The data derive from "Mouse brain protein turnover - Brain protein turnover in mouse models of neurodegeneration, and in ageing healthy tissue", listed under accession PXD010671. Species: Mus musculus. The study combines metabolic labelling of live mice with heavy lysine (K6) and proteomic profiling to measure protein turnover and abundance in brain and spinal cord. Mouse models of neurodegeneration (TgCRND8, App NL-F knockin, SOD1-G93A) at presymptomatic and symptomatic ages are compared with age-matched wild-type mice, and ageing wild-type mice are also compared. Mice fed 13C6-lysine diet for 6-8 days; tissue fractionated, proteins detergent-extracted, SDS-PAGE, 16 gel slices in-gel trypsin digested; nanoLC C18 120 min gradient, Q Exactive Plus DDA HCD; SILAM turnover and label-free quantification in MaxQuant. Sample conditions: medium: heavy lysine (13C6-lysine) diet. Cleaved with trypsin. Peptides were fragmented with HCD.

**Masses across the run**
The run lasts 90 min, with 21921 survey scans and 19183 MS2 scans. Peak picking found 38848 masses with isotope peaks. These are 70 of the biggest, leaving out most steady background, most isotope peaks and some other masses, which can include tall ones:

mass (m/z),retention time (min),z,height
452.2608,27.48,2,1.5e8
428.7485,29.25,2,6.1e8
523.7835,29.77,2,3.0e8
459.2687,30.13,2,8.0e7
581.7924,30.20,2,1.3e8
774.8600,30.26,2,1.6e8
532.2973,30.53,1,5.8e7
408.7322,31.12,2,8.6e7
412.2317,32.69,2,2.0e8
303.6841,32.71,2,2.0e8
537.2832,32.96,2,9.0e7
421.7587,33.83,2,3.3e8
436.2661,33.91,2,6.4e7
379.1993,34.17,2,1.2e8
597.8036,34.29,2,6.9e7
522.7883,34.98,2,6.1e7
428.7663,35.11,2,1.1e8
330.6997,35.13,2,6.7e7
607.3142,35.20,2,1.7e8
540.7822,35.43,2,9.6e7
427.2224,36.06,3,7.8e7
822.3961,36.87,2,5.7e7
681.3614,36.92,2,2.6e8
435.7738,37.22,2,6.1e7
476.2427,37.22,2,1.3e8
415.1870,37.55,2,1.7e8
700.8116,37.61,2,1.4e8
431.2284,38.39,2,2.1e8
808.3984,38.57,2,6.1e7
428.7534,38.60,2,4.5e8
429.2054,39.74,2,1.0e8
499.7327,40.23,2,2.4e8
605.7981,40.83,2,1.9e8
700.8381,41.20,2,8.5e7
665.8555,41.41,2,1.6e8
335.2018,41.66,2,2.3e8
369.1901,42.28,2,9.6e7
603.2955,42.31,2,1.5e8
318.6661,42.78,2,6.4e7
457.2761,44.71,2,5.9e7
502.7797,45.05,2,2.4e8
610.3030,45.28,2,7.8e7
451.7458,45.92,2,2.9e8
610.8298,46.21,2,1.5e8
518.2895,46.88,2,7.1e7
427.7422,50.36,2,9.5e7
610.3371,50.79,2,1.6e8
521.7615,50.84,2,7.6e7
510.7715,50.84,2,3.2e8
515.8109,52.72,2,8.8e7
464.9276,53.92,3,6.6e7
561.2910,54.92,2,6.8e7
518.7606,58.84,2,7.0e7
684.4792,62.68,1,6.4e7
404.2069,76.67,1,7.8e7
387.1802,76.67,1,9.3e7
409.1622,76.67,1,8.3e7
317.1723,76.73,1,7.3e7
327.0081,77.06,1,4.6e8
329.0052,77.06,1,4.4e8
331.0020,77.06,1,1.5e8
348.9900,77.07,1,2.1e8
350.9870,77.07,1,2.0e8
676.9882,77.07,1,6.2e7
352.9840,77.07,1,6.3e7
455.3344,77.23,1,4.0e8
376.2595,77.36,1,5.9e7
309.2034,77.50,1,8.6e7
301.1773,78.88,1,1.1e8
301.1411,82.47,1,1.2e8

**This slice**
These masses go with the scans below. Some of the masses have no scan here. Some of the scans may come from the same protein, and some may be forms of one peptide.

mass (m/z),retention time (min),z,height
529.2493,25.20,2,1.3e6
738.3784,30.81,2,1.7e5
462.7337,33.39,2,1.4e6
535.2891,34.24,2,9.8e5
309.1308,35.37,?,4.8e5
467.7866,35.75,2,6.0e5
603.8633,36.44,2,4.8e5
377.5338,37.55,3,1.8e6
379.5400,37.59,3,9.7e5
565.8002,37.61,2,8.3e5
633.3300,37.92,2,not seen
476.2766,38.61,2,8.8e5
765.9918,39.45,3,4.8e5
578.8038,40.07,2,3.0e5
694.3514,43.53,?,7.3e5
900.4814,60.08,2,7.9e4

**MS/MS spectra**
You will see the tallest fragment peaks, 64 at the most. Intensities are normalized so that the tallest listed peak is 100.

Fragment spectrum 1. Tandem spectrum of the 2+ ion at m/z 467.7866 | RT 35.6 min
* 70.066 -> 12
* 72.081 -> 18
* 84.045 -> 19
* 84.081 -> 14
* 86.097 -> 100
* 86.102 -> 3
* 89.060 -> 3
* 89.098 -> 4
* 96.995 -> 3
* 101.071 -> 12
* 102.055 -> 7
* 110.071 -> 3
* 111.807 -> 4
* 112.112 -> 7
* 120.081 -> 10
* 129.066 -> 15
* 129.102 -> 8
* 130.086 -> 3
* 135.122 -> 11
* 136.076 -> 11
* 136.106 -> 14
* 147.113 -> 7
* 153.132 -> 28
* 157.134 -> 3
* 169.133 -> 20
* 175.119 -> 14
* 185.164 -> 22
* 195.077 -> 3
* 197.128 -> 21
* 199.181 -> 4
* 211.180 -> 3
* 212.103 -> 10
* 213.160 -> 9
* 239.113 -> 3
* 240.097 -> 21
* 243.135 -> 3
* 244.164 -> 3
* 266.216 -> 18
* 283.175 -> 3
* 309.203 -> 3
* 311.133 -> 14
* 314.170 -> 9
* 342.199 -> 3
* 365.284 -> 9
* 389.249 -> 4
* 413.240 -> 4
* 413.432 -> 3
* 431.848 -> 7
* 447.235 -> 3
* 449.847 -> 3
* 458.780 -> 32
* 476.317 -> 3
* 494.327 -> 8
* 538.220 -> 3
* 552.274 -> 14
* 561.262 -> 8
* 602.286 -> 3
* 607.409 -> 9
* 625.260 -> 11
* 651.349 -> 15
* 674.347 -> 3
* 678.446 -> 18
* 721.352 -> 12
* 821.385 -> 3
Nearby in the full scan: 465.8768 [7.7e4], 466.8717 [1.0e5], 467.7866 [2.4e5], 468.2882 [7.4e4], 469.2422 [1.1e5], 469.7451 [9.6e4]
Assignments:
m/z 153.132: y1 +K(+6.02)
m/z 266.216: y2 +I
m/z 365.284: y3 +V
m/z 494.327: y4 +E
m/z 607.409: y5 +L
m/z 678.446: y6 +A
m/z 135.122: y1-H2O
m/z 136.106: y1-NH3
m/z 476.317: y4-H2O
m/z 239.113: b2-H2O
m/z 240.097: b2-NH3
m/z 311.133: b3-NH3
m/z 552.274: b5-H2O
m/z 651.349: b6-H2O
m/z 101.071: a1
m/z 458.780: prec-H2O²⁺
m/z 185.164: int(VI-CO)
m/z 213.160: int(VI)
m/z 243.135: int(LE)
m/z 314.170: int(ALE)
m/z 342.199: int(LEV)
m/z 413.240: int(ALEV)
m/z 72.081: imm(V)
m/z 84.045: imm(E-H2O)
m/z 86.097: imm(L/I)
m/z 102.055: imm(E)
Candidate: QQALEVIK(+6.02)
Estimated confidence: near certain, 99%
From: Ribosome maturation protein SBDS (Sbds, P70122)

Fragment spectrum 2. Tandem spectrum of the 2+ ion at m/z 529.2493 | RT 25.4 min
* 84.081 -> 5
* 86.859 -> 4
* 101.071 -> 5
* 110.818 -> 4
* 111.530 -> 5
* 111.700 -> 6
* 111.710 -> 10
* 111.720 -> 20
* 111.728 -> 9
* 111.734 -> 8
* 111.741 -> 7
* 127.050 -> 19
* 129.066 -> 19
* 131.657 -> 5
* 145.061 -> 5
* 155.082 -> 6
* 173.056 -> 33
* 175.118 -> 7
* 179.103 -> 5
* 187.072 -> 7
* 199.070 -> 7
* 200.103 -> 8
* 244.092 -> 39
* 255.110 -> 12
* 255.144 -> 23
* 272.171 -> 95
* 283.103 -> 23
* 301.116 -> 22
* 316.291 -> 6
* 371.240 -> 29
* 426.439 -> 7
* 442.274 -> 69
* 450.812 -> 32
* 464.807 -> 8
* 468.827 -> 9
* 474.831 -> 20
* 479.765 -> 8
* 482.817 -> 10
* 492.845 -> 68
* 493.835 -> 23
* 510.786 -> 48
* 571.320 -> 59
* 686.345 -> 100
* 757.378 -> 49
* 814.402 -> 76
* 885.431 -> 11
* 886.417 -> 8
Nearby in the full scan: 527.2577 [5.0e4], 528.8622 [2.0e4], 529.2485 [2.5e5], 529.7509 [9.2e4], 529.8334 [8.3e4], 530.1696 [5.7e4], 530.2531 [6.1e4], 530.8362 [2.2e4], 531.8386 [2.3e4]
Assignments:
m/z 175.118: y1 +R
m/z 272.171: y2 +P
m/z 371.240: y3 +V
m/z 442.274: y4 +A
m/z 571.320: y5 +E
m/z 686.345: y6 +D
m/z 757.378: y7 +A
m/z 814.402: y8 +G
m/z 885.431: y9 +A
m/z 173.056: b2 +GD
m/z 244.092: b3 +A
m/z 301.116: b4 +G
m/z 255.144: y2-NH3
m/z 283.103: b4-H2O
m/z 145.061: a2
m/z 101.071: int(AG-CO)
m/z 129.066: int(AG)
m/z 187.072: int(DA)
m/z 200.103: int(AGA)
Candidate: GDAGADEAVPR
Estimated confidence: near certain, 99%
From: DOMON domain-containing protein FRRS1L (Frrs1l, B1AXV0)

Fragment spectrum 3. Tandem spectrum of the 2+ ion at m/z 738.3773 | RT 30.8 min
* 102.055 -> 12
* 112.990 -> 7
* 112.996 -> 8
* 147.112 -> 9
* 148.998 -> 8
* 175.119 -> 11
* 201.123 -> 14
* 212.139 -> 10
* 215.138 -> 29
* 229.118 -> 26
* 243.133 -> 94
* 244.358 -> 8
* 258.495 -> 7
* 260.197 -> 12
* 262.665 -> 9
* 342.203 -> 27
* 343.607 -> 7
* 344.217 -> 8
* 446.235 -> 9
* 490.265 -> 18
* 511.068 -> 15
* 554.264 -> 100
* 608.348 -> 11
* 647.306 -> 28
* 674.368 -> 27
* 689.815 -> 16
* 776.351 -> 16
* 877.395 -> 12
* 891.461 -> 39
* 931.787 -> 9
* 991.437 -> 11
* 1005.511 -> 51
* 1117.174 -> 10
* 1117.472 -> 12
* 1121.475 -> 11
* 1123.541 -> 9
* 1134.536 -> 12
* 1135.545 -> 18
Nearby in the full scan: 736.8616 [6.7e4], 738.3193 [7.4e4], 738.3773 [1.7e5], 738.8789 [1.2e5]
Assignments:
m/z 608.348: y5
m/z 891.461: y8 +PGE
m/z 446.235: y8²⁺
m/z 1005.511: y10 +GG
m/z 1134.536: y11 +E
m/z 243.133: b2 +LE
m/z 342.203: b3 +V
m/z 215.138: a2
m/z 102.055: imm(E)
Candidate: LEVEGGPGEQAQQK(+6.02)
Estimated confidence: likely, 80%
Other contenders: other (long shot, 20%)
From: Transcription elongation factor A protein-like 5 (Tceal5, Q8CCT4), if the peptide is right

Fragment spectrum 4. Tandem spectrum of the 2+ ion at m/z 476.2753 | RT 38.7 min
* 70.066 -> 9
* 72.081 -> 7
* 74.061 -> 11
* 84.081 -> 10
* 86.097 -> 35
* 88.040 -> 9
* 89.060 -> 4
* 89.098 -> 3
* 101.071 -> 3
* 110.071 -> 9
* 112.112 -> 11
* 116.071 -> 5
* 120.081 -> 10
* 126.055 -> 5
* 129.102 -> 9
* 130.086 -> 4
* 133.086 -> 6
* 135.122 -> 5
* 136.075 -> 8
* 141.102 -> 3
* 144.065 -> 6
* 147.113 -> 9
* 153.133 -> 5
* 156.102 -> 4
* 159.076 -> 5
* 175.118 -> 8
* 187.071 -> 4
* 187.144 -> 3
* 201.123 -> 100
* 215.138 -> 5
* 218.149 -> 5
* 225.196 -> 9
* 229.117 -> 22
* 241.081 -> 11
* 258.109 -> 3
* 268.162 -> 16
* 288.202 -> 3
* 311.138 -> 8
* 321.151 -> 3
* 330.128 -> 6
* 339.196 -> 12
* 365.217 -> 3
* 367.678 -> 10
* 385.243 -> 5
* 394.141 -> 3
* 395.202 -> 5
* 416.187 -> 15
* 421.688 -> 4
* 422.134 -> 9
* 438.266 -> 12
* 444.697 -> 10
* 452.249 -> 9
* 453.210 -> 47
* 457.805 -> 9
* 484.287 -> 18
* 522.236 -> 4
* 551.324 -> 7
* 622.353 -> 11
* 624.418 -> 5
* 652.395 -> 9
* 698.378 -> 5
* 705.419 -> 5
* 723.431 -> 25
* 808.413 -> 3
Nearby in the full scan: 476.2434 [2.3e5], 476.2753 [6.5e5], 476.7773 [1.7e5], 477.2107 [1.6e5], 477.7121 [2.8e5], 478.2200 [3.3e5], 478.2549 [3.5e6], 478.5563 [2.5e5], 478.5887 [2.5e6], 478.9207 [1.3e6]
Assignments:
m/z 153.133: y1 +K(+6.02)
m/z 268.162: y2 +D
m/z 339.196: y3 +A
m/z 438.266: y4 +V
m/z 652.395: y6 +TI
m/z 723.431: y7 +A
m/z 229.117: b2 +DI
m/z 135.122: y1-H2O
m/z 705.419: y7-H2O
m/z 88.040: a1
m/z 201.123: a2
m/z 385.243: int(ATIV)
m/z 72.081: imm(V)
m/z 74.061: imm(T)
m/z 86.097: imm(L/I)
Candidate: DIATIVADK(+6.02)
Estimated confidence: near certain, 99%
From: Ribosome maturation protein SBDS (Sbds, P70122)

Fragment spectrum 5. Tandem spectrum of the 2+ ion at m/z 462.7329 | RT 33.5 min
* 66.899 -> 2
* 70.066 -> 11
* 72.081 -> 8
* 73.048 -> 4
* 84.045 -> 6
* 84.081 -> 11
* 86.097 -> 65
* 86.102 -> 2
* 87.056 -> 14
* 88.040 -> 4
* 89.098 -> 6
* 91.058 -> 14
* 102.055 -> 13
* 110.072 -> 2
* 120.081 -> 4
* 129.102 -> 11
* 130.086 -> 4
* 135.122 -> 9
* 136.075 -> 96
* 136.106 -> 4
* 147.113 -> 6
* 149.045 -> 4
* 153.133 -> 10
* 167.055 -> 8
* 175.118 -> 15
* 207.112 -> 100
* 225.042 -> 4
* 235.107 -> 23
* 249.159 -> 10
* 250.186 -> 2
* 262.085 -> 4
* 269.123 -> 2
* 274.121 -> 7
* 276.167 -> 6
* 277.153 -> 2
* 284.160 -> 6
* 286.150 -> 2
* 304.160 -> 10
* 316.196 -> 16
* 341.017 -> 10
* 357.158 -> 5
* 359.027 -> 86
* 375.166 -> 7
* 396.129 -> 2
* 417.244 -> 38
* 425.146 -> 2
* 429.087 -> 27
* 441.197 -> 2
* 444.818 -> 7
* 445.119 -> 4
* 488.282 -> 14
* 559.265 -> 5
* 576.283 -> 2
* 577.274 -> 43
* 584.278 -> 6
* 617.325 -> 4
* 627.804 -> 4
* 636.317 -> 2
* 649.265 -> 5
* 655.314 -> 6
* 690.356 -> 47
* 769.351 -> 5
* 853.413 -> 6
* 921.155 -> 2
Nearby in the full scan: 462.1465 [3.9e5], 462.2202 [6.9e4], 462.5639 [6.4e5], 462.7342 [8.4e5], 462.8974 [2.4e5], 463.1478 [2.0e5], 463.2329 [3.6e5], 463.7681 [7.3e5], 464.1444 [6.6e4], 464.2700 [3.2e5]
Assignments:
m/z 153.133: y1 +K(+6.02)
m/z 316.196: y2 +Y
m/z 417.244: y3 +T
m/z 577.274: y4 +C(+57.02)
m/z 690.356: y5 +I
m/z 853.413: y6 +Y
m/z 235.107: b2 +AY
m/z 135.122: y1-H2O
m/z 136.106: y1-NH3
m/z 559.265: y4-H2O
m/z 207.112: a2
m/z 249.159: int(YI-CO)
m/z 262.085: int(C(+57.02)T)
m/z 274.121: int(IC(+57.02))
m/z 277.153: int(YI)
m/z 357.158: int(IC(+57.02)T-H2O)
m/z 375.166: int(IC(+57.02)T)
m/z 425.146: int(C(+57.02)TY)
m/z 86.097: imm(L/I)
m/z 136.075: imm(Y)
Candidate: AYIC(+57.02)TYK(+6.02)
Estimated confidence: near certain, 99%
From: Cell death-inducing p53-target protein 1 (Cdip1, Q9DB75)

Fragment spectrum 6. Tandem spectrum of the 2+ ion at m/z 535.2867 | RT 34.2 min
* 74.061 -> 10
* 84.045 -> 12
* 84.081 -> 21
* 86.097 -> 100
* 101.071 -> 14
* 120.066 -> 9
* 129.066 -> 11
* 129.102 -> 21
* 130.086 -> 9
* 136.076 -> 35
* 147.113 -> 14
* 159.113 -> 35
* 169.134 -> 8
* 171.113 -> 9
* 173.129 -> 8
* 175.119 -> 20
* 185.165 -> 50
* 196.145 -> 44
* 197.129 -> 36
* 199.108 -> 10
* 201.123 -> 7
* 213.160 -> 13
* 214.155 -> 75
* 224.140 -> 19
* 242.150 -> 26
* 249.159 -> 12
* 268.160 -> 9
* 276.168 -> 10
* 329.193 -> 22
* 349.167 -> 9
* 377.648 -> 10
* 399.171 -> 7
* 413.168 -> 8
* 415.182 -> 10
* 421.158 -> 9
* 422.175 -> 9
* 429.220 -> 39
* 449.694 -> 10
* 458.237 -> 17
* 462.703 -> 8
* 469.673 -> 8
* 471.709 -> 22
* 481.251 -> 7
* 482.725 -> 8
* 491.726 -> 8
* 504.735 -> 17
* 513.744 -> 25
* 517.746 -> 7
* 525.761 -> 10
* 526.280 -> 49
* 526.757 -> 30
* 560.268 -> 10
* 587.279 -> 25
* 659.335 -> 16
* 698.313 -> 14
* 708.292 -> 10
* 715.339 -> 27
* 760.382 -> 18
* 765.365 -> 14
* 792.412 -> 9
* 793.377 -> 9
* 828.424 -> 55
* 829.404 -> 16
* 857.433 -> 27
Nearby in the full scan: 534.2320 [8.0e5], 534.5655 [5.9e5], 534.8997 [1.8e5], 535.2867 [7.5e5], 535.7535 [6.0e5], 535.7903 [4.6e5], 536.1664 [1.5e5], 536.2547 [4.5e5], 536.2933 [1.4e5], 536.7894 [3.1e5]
Assignments:
m/z 175.119: y1 +R
m/z 329.193: y3 +GP
m/z 458.237: y4 +E
m/z 587.279: y5 +E
m/z 715.339: y6 +Q
m/z 828.424: y7 +L
m/z 242.150: b2 +QI
m/z 698.313: y6-NH3
m/z 349.167: y6-H2O²⁺
m/z 224.140: b2-H2O
m/z 101.071: a1
m/z 214.155: a2
m/z 526.280: prec-H2O²⁺
m/z 413.168: int(EEGP)
m/z 84.045: imm(E-H2O)
m/z 86.097: imm(L/I)
Candidate: QILQEEGPR
Estimated confidence: near certain, 99%
From: Mitochondrial thiamine pyrophosphate carrier (Slc25a19, Q9DAM5)

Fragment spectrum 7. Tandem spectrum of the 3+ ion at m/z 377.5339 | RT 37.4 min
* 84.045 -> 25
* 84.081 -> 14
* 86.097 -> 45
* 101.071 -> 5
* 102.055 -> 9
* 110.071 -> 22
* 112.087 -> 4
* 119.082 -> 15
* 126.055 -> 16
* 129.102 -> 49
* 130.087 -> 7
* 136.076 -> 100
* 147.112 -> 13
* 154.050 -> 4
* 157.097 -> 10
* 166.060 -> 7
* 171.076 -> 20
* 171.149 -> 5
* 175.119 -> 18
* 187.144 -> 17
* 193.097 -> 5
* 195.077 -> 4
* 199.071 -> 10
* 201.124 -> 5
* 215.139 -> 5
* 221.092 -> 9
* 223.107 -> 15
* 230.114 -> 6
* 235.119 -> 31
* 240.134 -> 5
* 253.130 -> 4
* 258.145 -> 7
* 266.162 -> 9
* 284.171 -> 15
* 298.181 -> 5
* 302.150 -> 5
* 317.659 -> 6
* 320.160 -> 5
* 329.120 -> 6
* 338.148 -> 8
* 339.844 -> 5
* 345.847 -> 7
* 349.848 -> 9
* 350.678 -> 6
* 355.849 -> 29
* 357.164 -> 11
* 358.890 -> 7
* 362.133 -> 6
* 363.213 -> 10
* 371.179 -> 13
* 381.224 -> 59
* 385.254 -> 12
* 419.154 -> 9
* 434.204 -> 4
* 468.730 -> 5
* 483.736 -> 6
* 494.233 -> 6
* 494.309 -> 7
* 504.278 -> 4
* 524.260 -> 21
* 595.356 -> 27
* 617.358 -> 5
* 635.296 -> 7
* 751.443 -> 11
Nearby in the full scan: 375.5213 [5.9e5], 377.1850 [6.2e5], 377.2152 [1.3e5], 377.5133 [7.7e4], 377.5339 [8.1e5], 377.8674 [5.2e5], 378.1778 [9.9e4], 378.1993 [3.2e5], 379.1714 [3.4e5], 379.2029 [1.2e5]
Assignments:
m/z 147.112: y1 +K
m/z 284.171: y2 +H
m/z 381.224: y3 +P
m/z 494.309: y4 +L
m/z 595.356: y5 +T
m/z 298.181: y5²⁺
m/z 751.443: y7 +GV
m/z 129.102: y1-H2O
m/z 130.087: y1-NH3
m/z 266.162: y2-H2O
m/z 363.213: y3-H2O
m/z 199.071: b2-H2O
m/z 362.133: b3-H2O
m/z 419.154: b4-H2O
m/z 483.736: b9-H2O²⁺
m/z 102.055: a1
m/z 157.097: int(GV)
m/z 187.144: int(TL-CO)
m/z 193.097: int(YG-CO)
m/z 201.124: int(VT)
m/z 215.139: int(TL)
m/z 221.092: int(YG)
m/z 235.119: int(PH)
m/z 240.134: int(GVT-H2O)
m/z 258.145: int(GVT)
m/z 320.160: int(YGV)
m/z 84.045: imm(E-H2O)
m/z 84.081: imm(K-NH3)
m/z 86.097: imm(L/I)
m/z 110.071: imm(H)
m/z 136.076: imm(Y)
Candidate: ESYGVTLPHK
Estimated confidence: near certain, 99%
From: OCIA domain-containing protein 1 (Ociad1, Q9CRD0)

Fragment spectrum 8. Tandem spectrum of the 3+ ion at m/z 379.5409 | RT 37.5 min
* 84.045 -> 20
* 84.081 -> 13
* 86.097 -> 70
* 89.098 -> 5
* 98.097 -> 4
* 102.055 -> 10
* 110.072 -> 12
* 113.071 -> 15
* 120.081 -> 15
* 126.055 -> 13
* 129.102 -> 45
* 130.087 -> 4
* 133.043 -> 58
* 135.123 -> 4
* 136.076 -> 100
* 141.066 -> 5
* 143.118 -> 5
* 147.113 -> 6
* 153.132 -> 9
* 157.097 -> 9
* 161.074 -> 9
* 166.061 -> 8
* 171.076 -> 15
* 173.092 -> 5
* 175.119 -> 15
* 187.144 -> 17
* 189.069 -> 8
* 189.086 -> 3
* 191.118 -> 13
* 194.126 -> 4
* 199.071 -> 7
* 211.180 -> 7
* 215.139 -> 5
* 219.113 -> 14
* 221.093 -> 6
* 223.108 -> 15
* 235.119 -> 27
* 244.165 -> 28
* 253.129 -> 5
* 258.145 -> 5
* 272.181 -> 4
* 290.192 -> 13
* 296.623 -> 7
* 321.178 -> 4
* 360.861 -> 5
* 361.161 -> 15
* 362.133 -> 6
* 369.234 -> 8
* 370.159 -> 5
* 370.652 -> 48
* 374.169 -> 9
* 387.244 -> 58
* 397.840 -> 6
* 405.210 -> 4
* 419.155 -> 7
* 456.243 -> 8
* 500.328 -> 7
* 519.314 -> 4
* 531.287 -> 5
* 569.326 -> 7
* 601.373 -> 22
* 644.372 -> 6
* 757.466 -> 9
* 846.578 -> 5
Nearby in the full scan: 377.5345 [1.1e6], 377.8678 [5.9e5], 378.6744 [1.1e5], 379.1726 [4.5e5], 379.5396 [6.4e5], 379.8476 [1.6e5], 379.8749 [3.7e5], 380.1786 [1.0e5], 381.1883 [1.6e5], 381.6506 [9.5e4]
Compared with scan 7, this peptide measures about 6.02 Da heavier. Shifted by that mass: that scan's y1 to 153.132, y2 to 290.192, y3 to 387.244, y4 to 500.328, y5 to 601.373.
Assignments:
m/z 153.132: y1 +K(+6.02)
m/z 290.192: y2 +H
m/z 387.244: y3 +P
m/z 194.126: y3²⁺
m/z 500.328: y4 +L
m/z 601.373: y5 +T
m/z 757.466: y7 +GV
m/z 135.123: y1-H2O
m/z 272.181: y2-H2O
m/z 369.234: y3-H2O
m/z 199.071: b2-H2O
m/z 362.133: b3-H2O
m/z 419.155: b4-H2O
m/z 102.055: a1
m/z 189.086: a2
m/z 258.145: int(GVT)
m/z 84.045: imm(E-H2O)
m/z 86.097: imm(L/I)
m/z 110.072: imm(H)
m/z 136.076: imm(Y)
Candidate: ESYGVTLPHK(+6.02)
Estimated confidence: near certain, 99%
From: OCIA domain-containing protein 1 (Ociad1, Q9CRD0)

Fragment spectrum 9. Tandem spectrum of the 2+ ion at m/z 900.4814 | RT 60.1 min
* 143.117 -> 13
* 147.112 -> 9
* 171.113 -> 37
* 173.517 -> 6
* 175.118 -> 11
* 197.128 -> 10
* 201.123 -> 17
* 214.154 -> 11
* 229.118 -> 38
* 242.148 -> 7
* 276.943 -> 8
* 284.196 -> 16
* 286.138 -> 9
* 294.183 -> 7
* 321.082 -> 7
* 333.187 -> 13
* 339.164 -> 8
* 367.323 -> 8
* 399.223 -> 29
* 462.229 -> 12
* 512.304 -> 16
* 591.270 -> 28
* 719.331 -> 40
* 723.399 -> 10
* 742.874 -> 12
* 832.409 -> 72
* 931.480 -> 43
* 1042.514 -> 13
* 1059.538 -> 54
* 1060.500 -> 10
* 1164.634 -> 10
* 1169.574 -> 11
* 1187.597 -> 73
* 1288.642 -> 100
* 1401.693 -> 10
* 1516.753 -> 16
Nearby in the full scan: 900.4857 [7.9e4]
Assignments:
m/z 175.118: y1 +R
m/z 333.187: y3 +GT
m/z 462.229: y4 +E
m/z 591.270: y5 +E
m/z 719.331: y6 +Q
m/z 832.409: y7 +L
m/z 931.480: y8 +V
m/z 1059.538: y9 +Q
m/z 1187.597: y10 +Q
m/z 1288.642: y11 +T
m/z 1516.753: y13 +DL
m/z 171.113: b2 +GL
m/z 284.196: b3 +L
m/z 399.223: b4 +D
m/z 512.304: b5 +L
m/z 1042.514: y9-NH3
m/z 723.399: b7-H2O
m/z 143.117: a2
m/z 201.123: int(LD-CO)
m/z 214.154: int(LQ-CO)
m/z 229.118: int(LD)
m/z 242.148: int(LQ)
Candidate: GLLDLTQQVLQEEGTR
Estimated confidence: near certain, 99%
From: Mitochondrial thiamine pyrophosphate carrier (Slc25a19, Q9DAM5)

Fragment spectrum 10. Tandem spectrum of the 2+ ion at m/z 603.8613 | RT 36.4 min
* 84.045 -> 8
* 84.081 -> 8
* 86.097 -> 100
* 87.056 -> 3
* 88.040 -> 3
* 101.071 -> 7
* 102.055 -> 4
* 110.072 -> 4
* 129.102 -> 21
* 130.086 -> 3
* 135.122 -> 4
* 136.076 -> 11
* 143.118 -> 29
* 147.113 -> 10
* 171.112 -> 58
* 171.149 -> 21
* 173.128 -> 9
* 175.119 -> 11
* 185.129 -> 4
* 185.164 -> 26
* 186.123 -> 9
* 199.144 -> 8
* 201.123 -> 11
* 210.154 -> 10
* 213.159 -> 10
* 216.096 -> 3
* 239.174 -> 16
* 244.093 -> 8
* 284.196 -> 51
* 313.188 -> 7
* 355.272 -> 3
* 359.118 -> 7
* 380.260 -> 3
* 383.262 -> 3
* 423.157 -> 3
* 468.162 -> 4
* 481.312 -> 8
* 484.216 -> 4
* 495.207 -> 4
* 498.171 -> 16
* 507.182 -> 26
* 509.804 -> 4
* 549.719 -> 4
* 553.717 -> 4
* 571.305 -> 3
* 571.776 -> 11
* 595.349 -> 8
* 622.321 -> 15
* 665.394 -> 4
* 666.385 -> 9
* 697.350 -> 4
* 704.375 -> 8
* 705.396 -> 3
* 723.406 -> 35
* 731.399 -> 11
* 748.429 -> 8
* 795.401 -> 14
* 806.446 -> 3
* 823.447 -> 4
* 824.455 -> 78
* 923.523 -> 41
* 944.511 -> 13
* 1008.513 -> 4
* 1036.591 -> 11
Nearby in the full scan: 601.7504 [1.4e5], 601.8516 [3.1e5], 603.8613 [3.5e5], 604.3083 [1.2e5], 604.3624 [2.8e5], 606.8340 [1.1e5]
Assignments:
m/z 210.154: y2 +GK(+6.02)
m/z 380.260: y4 +GI
m/z 595.349: y6 +NT
m/z 666.385: y7 +A
m/z 723.406: y8 +G
m/z 824.455: y9 +T
m/z 923.523: y10 +V
m/z 171.112: b2 +VA
m/z 284.196: b3 +I
m/z 383.262: b4 +V
m/z 135.122: y1-H2O
m/z 705.396: y8-H2O
m/z 806.446: y9-H2O
m/z 509.804: y11-H2O²⁺
m/z 143.118: a2
m/z 355.272: a4
m/z 173.128: int(VT-CO)
m/z 185.129: int(AI)
m/z 185.164: int(IV-CO)
m/z 201.123: int(VT)
m/z 213.159: int(IV)
m/z 216.096: int(NT)
m/z 86.097: imm(L/I)
m/z 87.056: imm(N)
Candidate: VAIVTGANTGIGK(+6.02)
Estimated confidence: near certain, 99%
From: Retinol dehydrogenase 11 (Rdh11, Q9QYF1)

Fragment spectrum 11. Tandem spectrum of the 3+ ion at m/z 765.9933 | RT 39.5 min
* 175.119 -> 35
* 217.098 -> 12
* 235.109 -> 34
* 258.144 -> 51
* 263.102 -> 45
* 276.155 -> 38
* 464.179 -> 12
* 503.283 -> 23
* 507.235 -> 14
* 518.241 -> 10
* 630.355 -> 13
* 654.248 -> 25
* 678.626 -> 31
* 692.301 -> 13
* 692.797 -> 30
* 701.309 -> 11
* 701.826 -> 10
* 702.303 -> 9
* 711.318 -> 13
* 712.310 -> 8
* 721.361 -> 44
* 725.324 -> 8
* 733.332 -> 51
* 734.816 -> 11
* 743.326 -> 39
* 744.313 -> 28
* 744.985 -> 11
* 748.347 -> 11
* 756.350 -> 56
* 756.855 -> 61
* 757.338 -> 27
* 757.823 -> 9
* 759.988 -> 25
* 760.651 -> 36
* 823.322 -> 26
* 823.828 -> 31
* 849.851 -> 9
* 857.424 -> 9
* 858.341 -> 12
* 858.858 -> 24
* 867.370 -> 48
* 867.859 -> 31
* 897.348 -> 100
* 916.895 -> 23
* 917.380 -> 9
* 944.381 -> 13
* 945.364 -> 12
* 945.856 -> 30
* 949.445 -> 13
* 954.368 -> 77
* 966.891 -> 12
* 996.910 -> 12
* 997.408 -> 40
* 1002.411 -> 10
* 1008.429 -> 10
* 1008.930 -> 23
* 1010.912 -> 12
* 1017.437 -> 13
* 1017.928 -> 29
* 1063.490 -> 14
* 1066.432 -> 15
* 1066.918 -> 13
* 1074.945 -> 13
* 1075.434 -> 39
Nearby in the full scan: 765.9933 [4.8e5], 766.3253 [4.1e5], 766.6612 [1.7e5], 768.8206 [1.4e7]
Assignments:
m/z 276.155: y2 +EK
m/z 503.283: y4 +NI
m/z 867.370: y17²⁺
m/z 916.895: y18²⁺ +V
m/z 1017.437: y20²⁺ +SN
m/z 678.626: y20³⁺
m/z 1074.945: y21²⁺ +D
m/z 263.102: b2 +FD
m/z 464.179: b4 +SN
m/z 258.144: y2-H2O
m/z 1066.432: y10-NH3
m/z 858.858: y17-NH3²⁺
m/z 1008.429: y20-H2O²⁺
m/z 1008.930: y20-NH3²⁺
m/z 235.109: a2
m/z 759.988: prec-H2O³⁺
Candidate: FDSNVSGQSSFGTSPAADNIEK plus a calcium ion in place of two protons (+37.947 Da), site not determined
Estimated confidence: toss-up, 40%
Other contenders: other (toss-up, 60%)
From: OCIA domain-containing protein 1 (Ociad1, Q9CRD0), if the peptide is right

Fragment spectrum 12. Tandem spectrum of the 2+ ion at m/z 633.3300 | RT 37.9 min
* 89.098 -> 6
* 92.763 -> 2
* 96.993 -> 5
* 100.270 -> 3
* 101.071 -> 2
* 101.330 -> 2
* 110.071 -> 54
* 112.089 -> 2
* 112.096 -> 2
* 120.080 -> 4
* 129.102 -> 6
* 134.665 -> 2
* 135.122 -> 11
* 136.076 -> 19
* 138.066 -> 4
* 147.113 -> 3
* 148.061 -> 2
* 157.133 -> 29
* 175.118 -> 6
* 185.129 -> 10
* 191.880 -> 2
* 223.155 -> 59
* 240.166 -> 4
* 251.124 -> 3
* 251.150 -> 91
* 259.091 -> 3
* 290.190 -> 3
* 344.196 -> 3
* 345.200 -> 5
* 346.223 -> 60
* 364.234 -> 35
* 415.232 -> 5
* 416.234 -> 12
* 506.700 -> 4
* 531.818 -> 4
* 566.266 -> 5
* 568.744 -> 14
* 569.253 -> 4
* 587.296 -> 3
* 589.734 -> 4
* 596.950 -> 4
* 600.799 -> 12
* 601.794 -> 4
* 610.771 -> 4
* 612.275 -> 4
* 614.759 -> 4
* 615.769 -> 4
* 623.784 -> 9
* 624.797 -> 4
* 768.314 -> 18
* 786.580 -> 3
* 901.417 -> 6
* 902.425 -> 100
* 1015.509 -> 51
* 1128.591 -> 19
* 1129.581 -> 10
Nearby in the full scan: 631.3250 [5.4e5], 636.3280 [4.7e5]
Assignments:
m/z 175.118: y1 +R
m/z 902.425: y6
m/z 1015.509: y7 +L
m/z 1128.591: y8 +L
m/z 251.150: b2 +HL
m/z 364.234: b3 +L
m/z 346.223: b3-H2O
m/z 223.155: a2
m/z 110.071: imm(H)
m/z 136.076: imm(Y)
Candidate: HLLYERWAR plus a sodium ion in place of a proton (+21.982 Da), site not determined
Estimated confidence: very likely, 90%
From: Anoctamin-3 (Ano3, A2AHL1)

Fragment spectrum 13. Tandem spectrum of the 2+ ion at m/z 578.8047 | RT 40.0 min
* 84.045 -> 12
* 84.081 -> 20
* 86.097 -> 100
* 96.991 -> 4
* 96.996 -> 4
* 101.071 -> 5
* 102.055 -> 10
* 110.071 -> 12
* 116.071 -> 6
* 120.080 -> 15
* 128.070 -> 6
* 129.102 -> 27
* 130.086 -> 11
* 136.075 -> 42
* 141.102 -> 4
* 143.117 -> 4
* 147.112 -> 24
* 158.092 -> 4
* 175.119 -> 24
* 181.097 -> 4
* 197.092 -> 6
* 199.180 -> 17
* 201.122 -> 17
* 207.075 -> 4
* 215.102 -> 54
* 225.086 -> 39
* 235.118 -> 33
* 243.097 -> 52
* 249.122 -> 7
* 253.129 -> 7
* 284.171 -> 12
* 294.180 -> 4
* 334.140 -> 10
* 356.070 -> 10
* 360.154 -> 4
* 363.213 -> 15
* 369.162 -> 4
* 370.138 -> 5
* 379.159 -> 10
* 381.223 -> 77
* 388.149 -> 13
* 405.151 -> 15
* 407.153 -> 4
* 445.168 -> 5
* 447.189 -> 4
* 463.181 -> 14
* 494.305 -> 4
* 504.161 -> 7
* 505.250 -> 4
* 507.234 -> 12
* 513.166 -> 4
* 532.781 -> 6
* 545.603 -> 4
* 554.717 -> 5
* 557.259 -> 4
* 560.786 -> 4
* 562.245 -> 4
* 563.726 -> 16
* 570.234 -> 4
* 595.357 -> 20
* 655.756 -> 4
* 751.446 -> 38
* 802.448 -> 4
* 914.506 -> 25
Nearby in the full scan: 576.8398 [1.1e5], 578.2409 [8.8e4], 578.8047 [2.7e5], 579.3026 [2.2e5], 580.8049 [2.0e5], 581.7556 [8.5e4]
Relative to scan 7, the neutral mass is about 26.01 Da heavier. Recurring here: scan 7's y1, y2, y3, y4, y5 and y7.
Assignments:
m/z 147.112: y1 +K
m/z 284.171: y2 +H
m/z 381.223: y3 +P
m/z 494.305: y4 +L
m/z 595.357: y5 +T
m/z 751.446: y7 +GV
m/z 914.506: y8 +Y
m/z 243.097: b2 +(+26.02)-ES
m/z 463.181: b4 +YG
m/z 562.245: b5 +V
m/z 129.102: y1-H2O
m/z 130.086: y1-NH3
m/z 363.213: y3-H2O
m/z 225.086: b2-H2O
m/z 388.149: b3-H2O
m/z 445.168: b4-H2O
m/z 128.070: a1
m/z 215.102: a2
m/z 201.122: int(VT)
m/z 235.118: int(PH)
m/z 84.045: imm(E-H2O)
m/z 84.081: imm(K-NH3)
m/z 86.097: imm(L/I)
m/z 102.055: imm(E)
m/z 110.071: imm(H)
m/z 136.075: imm(Y)
Candidate: (+26.02)-ESYGVTLPHK
Estimated confidence: likely, 80%
Other contenders: other (long shot, 20%)
From: OCIA domain-containing protein 1 (Ociad1, Q9CRD0), if the peptide is right

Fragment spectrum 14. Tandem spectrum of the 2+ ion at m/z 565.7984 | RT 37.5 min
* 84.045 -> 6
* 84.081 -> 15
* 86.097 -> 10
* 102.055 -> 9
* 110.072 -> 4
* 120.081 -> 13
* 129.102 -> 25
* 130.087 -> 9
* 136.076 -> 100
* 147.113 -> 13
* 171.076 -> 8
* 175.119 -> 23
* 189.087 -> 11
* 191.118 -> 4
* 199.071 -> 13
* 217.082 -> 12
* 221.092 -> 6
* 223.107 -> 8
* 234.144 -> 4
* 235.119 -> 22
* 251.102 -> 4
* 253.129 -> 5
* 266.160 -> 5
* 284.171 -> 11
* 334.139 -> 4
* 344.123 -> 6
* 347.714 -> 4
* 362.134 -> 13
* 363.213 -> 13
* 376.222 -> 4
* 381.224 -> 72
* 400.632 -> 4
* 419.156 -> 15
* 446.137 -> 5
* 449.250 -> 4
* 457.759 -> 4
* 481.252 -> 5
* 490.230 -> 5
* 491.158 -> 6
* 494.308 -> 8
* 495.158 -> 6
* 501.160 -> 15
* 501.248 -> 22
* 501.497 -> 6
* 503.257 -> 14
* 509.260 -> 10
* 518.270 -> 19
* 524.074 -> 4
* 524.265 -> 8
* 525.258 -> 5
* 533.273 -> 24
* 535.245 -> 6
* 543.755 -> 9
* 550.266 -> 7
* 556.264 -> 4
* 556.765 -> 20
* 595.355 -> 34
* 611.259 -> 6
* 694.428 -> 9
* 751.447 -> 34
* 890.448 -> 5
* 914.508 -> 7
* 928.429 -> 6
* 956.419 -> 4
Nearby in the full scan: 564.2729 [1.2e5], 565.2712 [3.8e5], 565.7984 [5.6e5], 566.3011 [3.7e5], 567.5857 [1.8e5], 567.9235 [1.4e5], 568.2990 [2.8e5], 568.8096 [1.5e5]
Same neutral mass as scan 7, in a different charge state and at about the same time. The peaks in common include scan 7's y1, y2, y3, y4, y5 and y7.
Assignments:
m/z 147.113: y1 +K
m/z 284.171: y2 +H
m/z 381.224: y3 +P
m/z 494.308: y4 +L
m/z 595.355: y5 +T
m/z 694.428: y6 +V
m/z 347.714: y6²⁺
m/z 751.447: y7 +G
m/z 376.222: y7²⁺
m/z 914.508: y8 +Y
m/z 457.759: y8²⁺
m/z 217.082: b2 +ES
m/z 129.102: y1-H2O
m/z 130.087: y1-NH3
m/z 266.160: y2-H2O
m/z 363.213: y3-H2O
m/z 449.250: y8-NH3²⁺
m/z 199.071: b2-H2O
m/z 362.134: b3-H2O
m/z 419.156: b4-H2O
m/z 102.055: a1
m/z 189.087: a2
m/z 221.092: int(YG)
m/z 223.107: int(SY-CO)
m/z 235.119: int(PH)
m/z 251.102: int(SY)
m/z 84.045: imm(E-H2O)
m/z 84.081: imm(K-NH3)
m/z 86.097: imm(L/I)
m/z 110.072: imm(H)
m/z 136.076: imm(Y)
Candidate: ESYGVTLPHK
Estimated confidence: near certain, 99%
From: OCIA domain-containing protein 1 (Ociad1, Q9CRD0)

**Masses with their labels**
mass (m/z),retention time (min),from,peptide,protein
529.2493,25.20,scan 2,GDAGADEAVPR,Frrs1l
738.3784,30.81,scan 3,LEVEGGPGEQAQQK(+6.02) (uncertain),"Tceal5, if the peptide is right"
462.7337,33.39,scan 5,AYIC(+57.02)TYK(+6.02),Cdip1
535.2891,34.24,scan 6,QILQEEGPR,Slc25a19
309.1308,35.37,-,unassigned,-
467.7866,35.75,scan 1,QQALEVIK(+6.02),Sbds
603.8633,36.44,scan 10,VAIVTGANTGIGK(+6.02),Rdh11
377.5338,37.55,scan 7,ESYGVTLPHK,Ociad1
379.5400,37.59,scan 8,ESYGVTLPHK(+6.02),Ociad1
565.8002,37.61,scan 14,ESYGVTLPHK,Ociad1
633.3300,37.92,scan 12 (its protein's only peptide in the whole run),HLLYERWAR with a sodium ion in place of a proton (+21.982 Da); the site is not settled,Ano3 (rests on one peptide)
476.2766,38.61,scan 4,DIATIVADK(+6.02),Sbds
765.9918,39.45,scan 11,FDSNVSGQSSFGTSPAADNIEK + a calcium ion in place of two protons (+37.947 Da) (site open) (only a guess),"Ociad1, if the peptide is right"
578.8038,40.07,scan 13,(+26.02)-ESYGVTLPHK (uncertain),"Ociad1, if the peptide is right"
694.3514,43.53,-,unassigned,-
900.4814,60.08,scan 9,GLLDLTQQVLQEEGTR,Slc25a19

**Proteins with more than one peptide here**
- Scans 1 and 4: 2 peptides of Ribosome maturation protein SBDS (Sbds, P70122). These scans cover residues 110-118 and 152-159 of its 250 residues.
- Scans 6 and 9: 2 peptides of Mitochondrial thiamine pyrophosphate carrier (Slc25a19, Q9DAM5). These scans cover residues 68-76 and 264-279 of its 318 residues.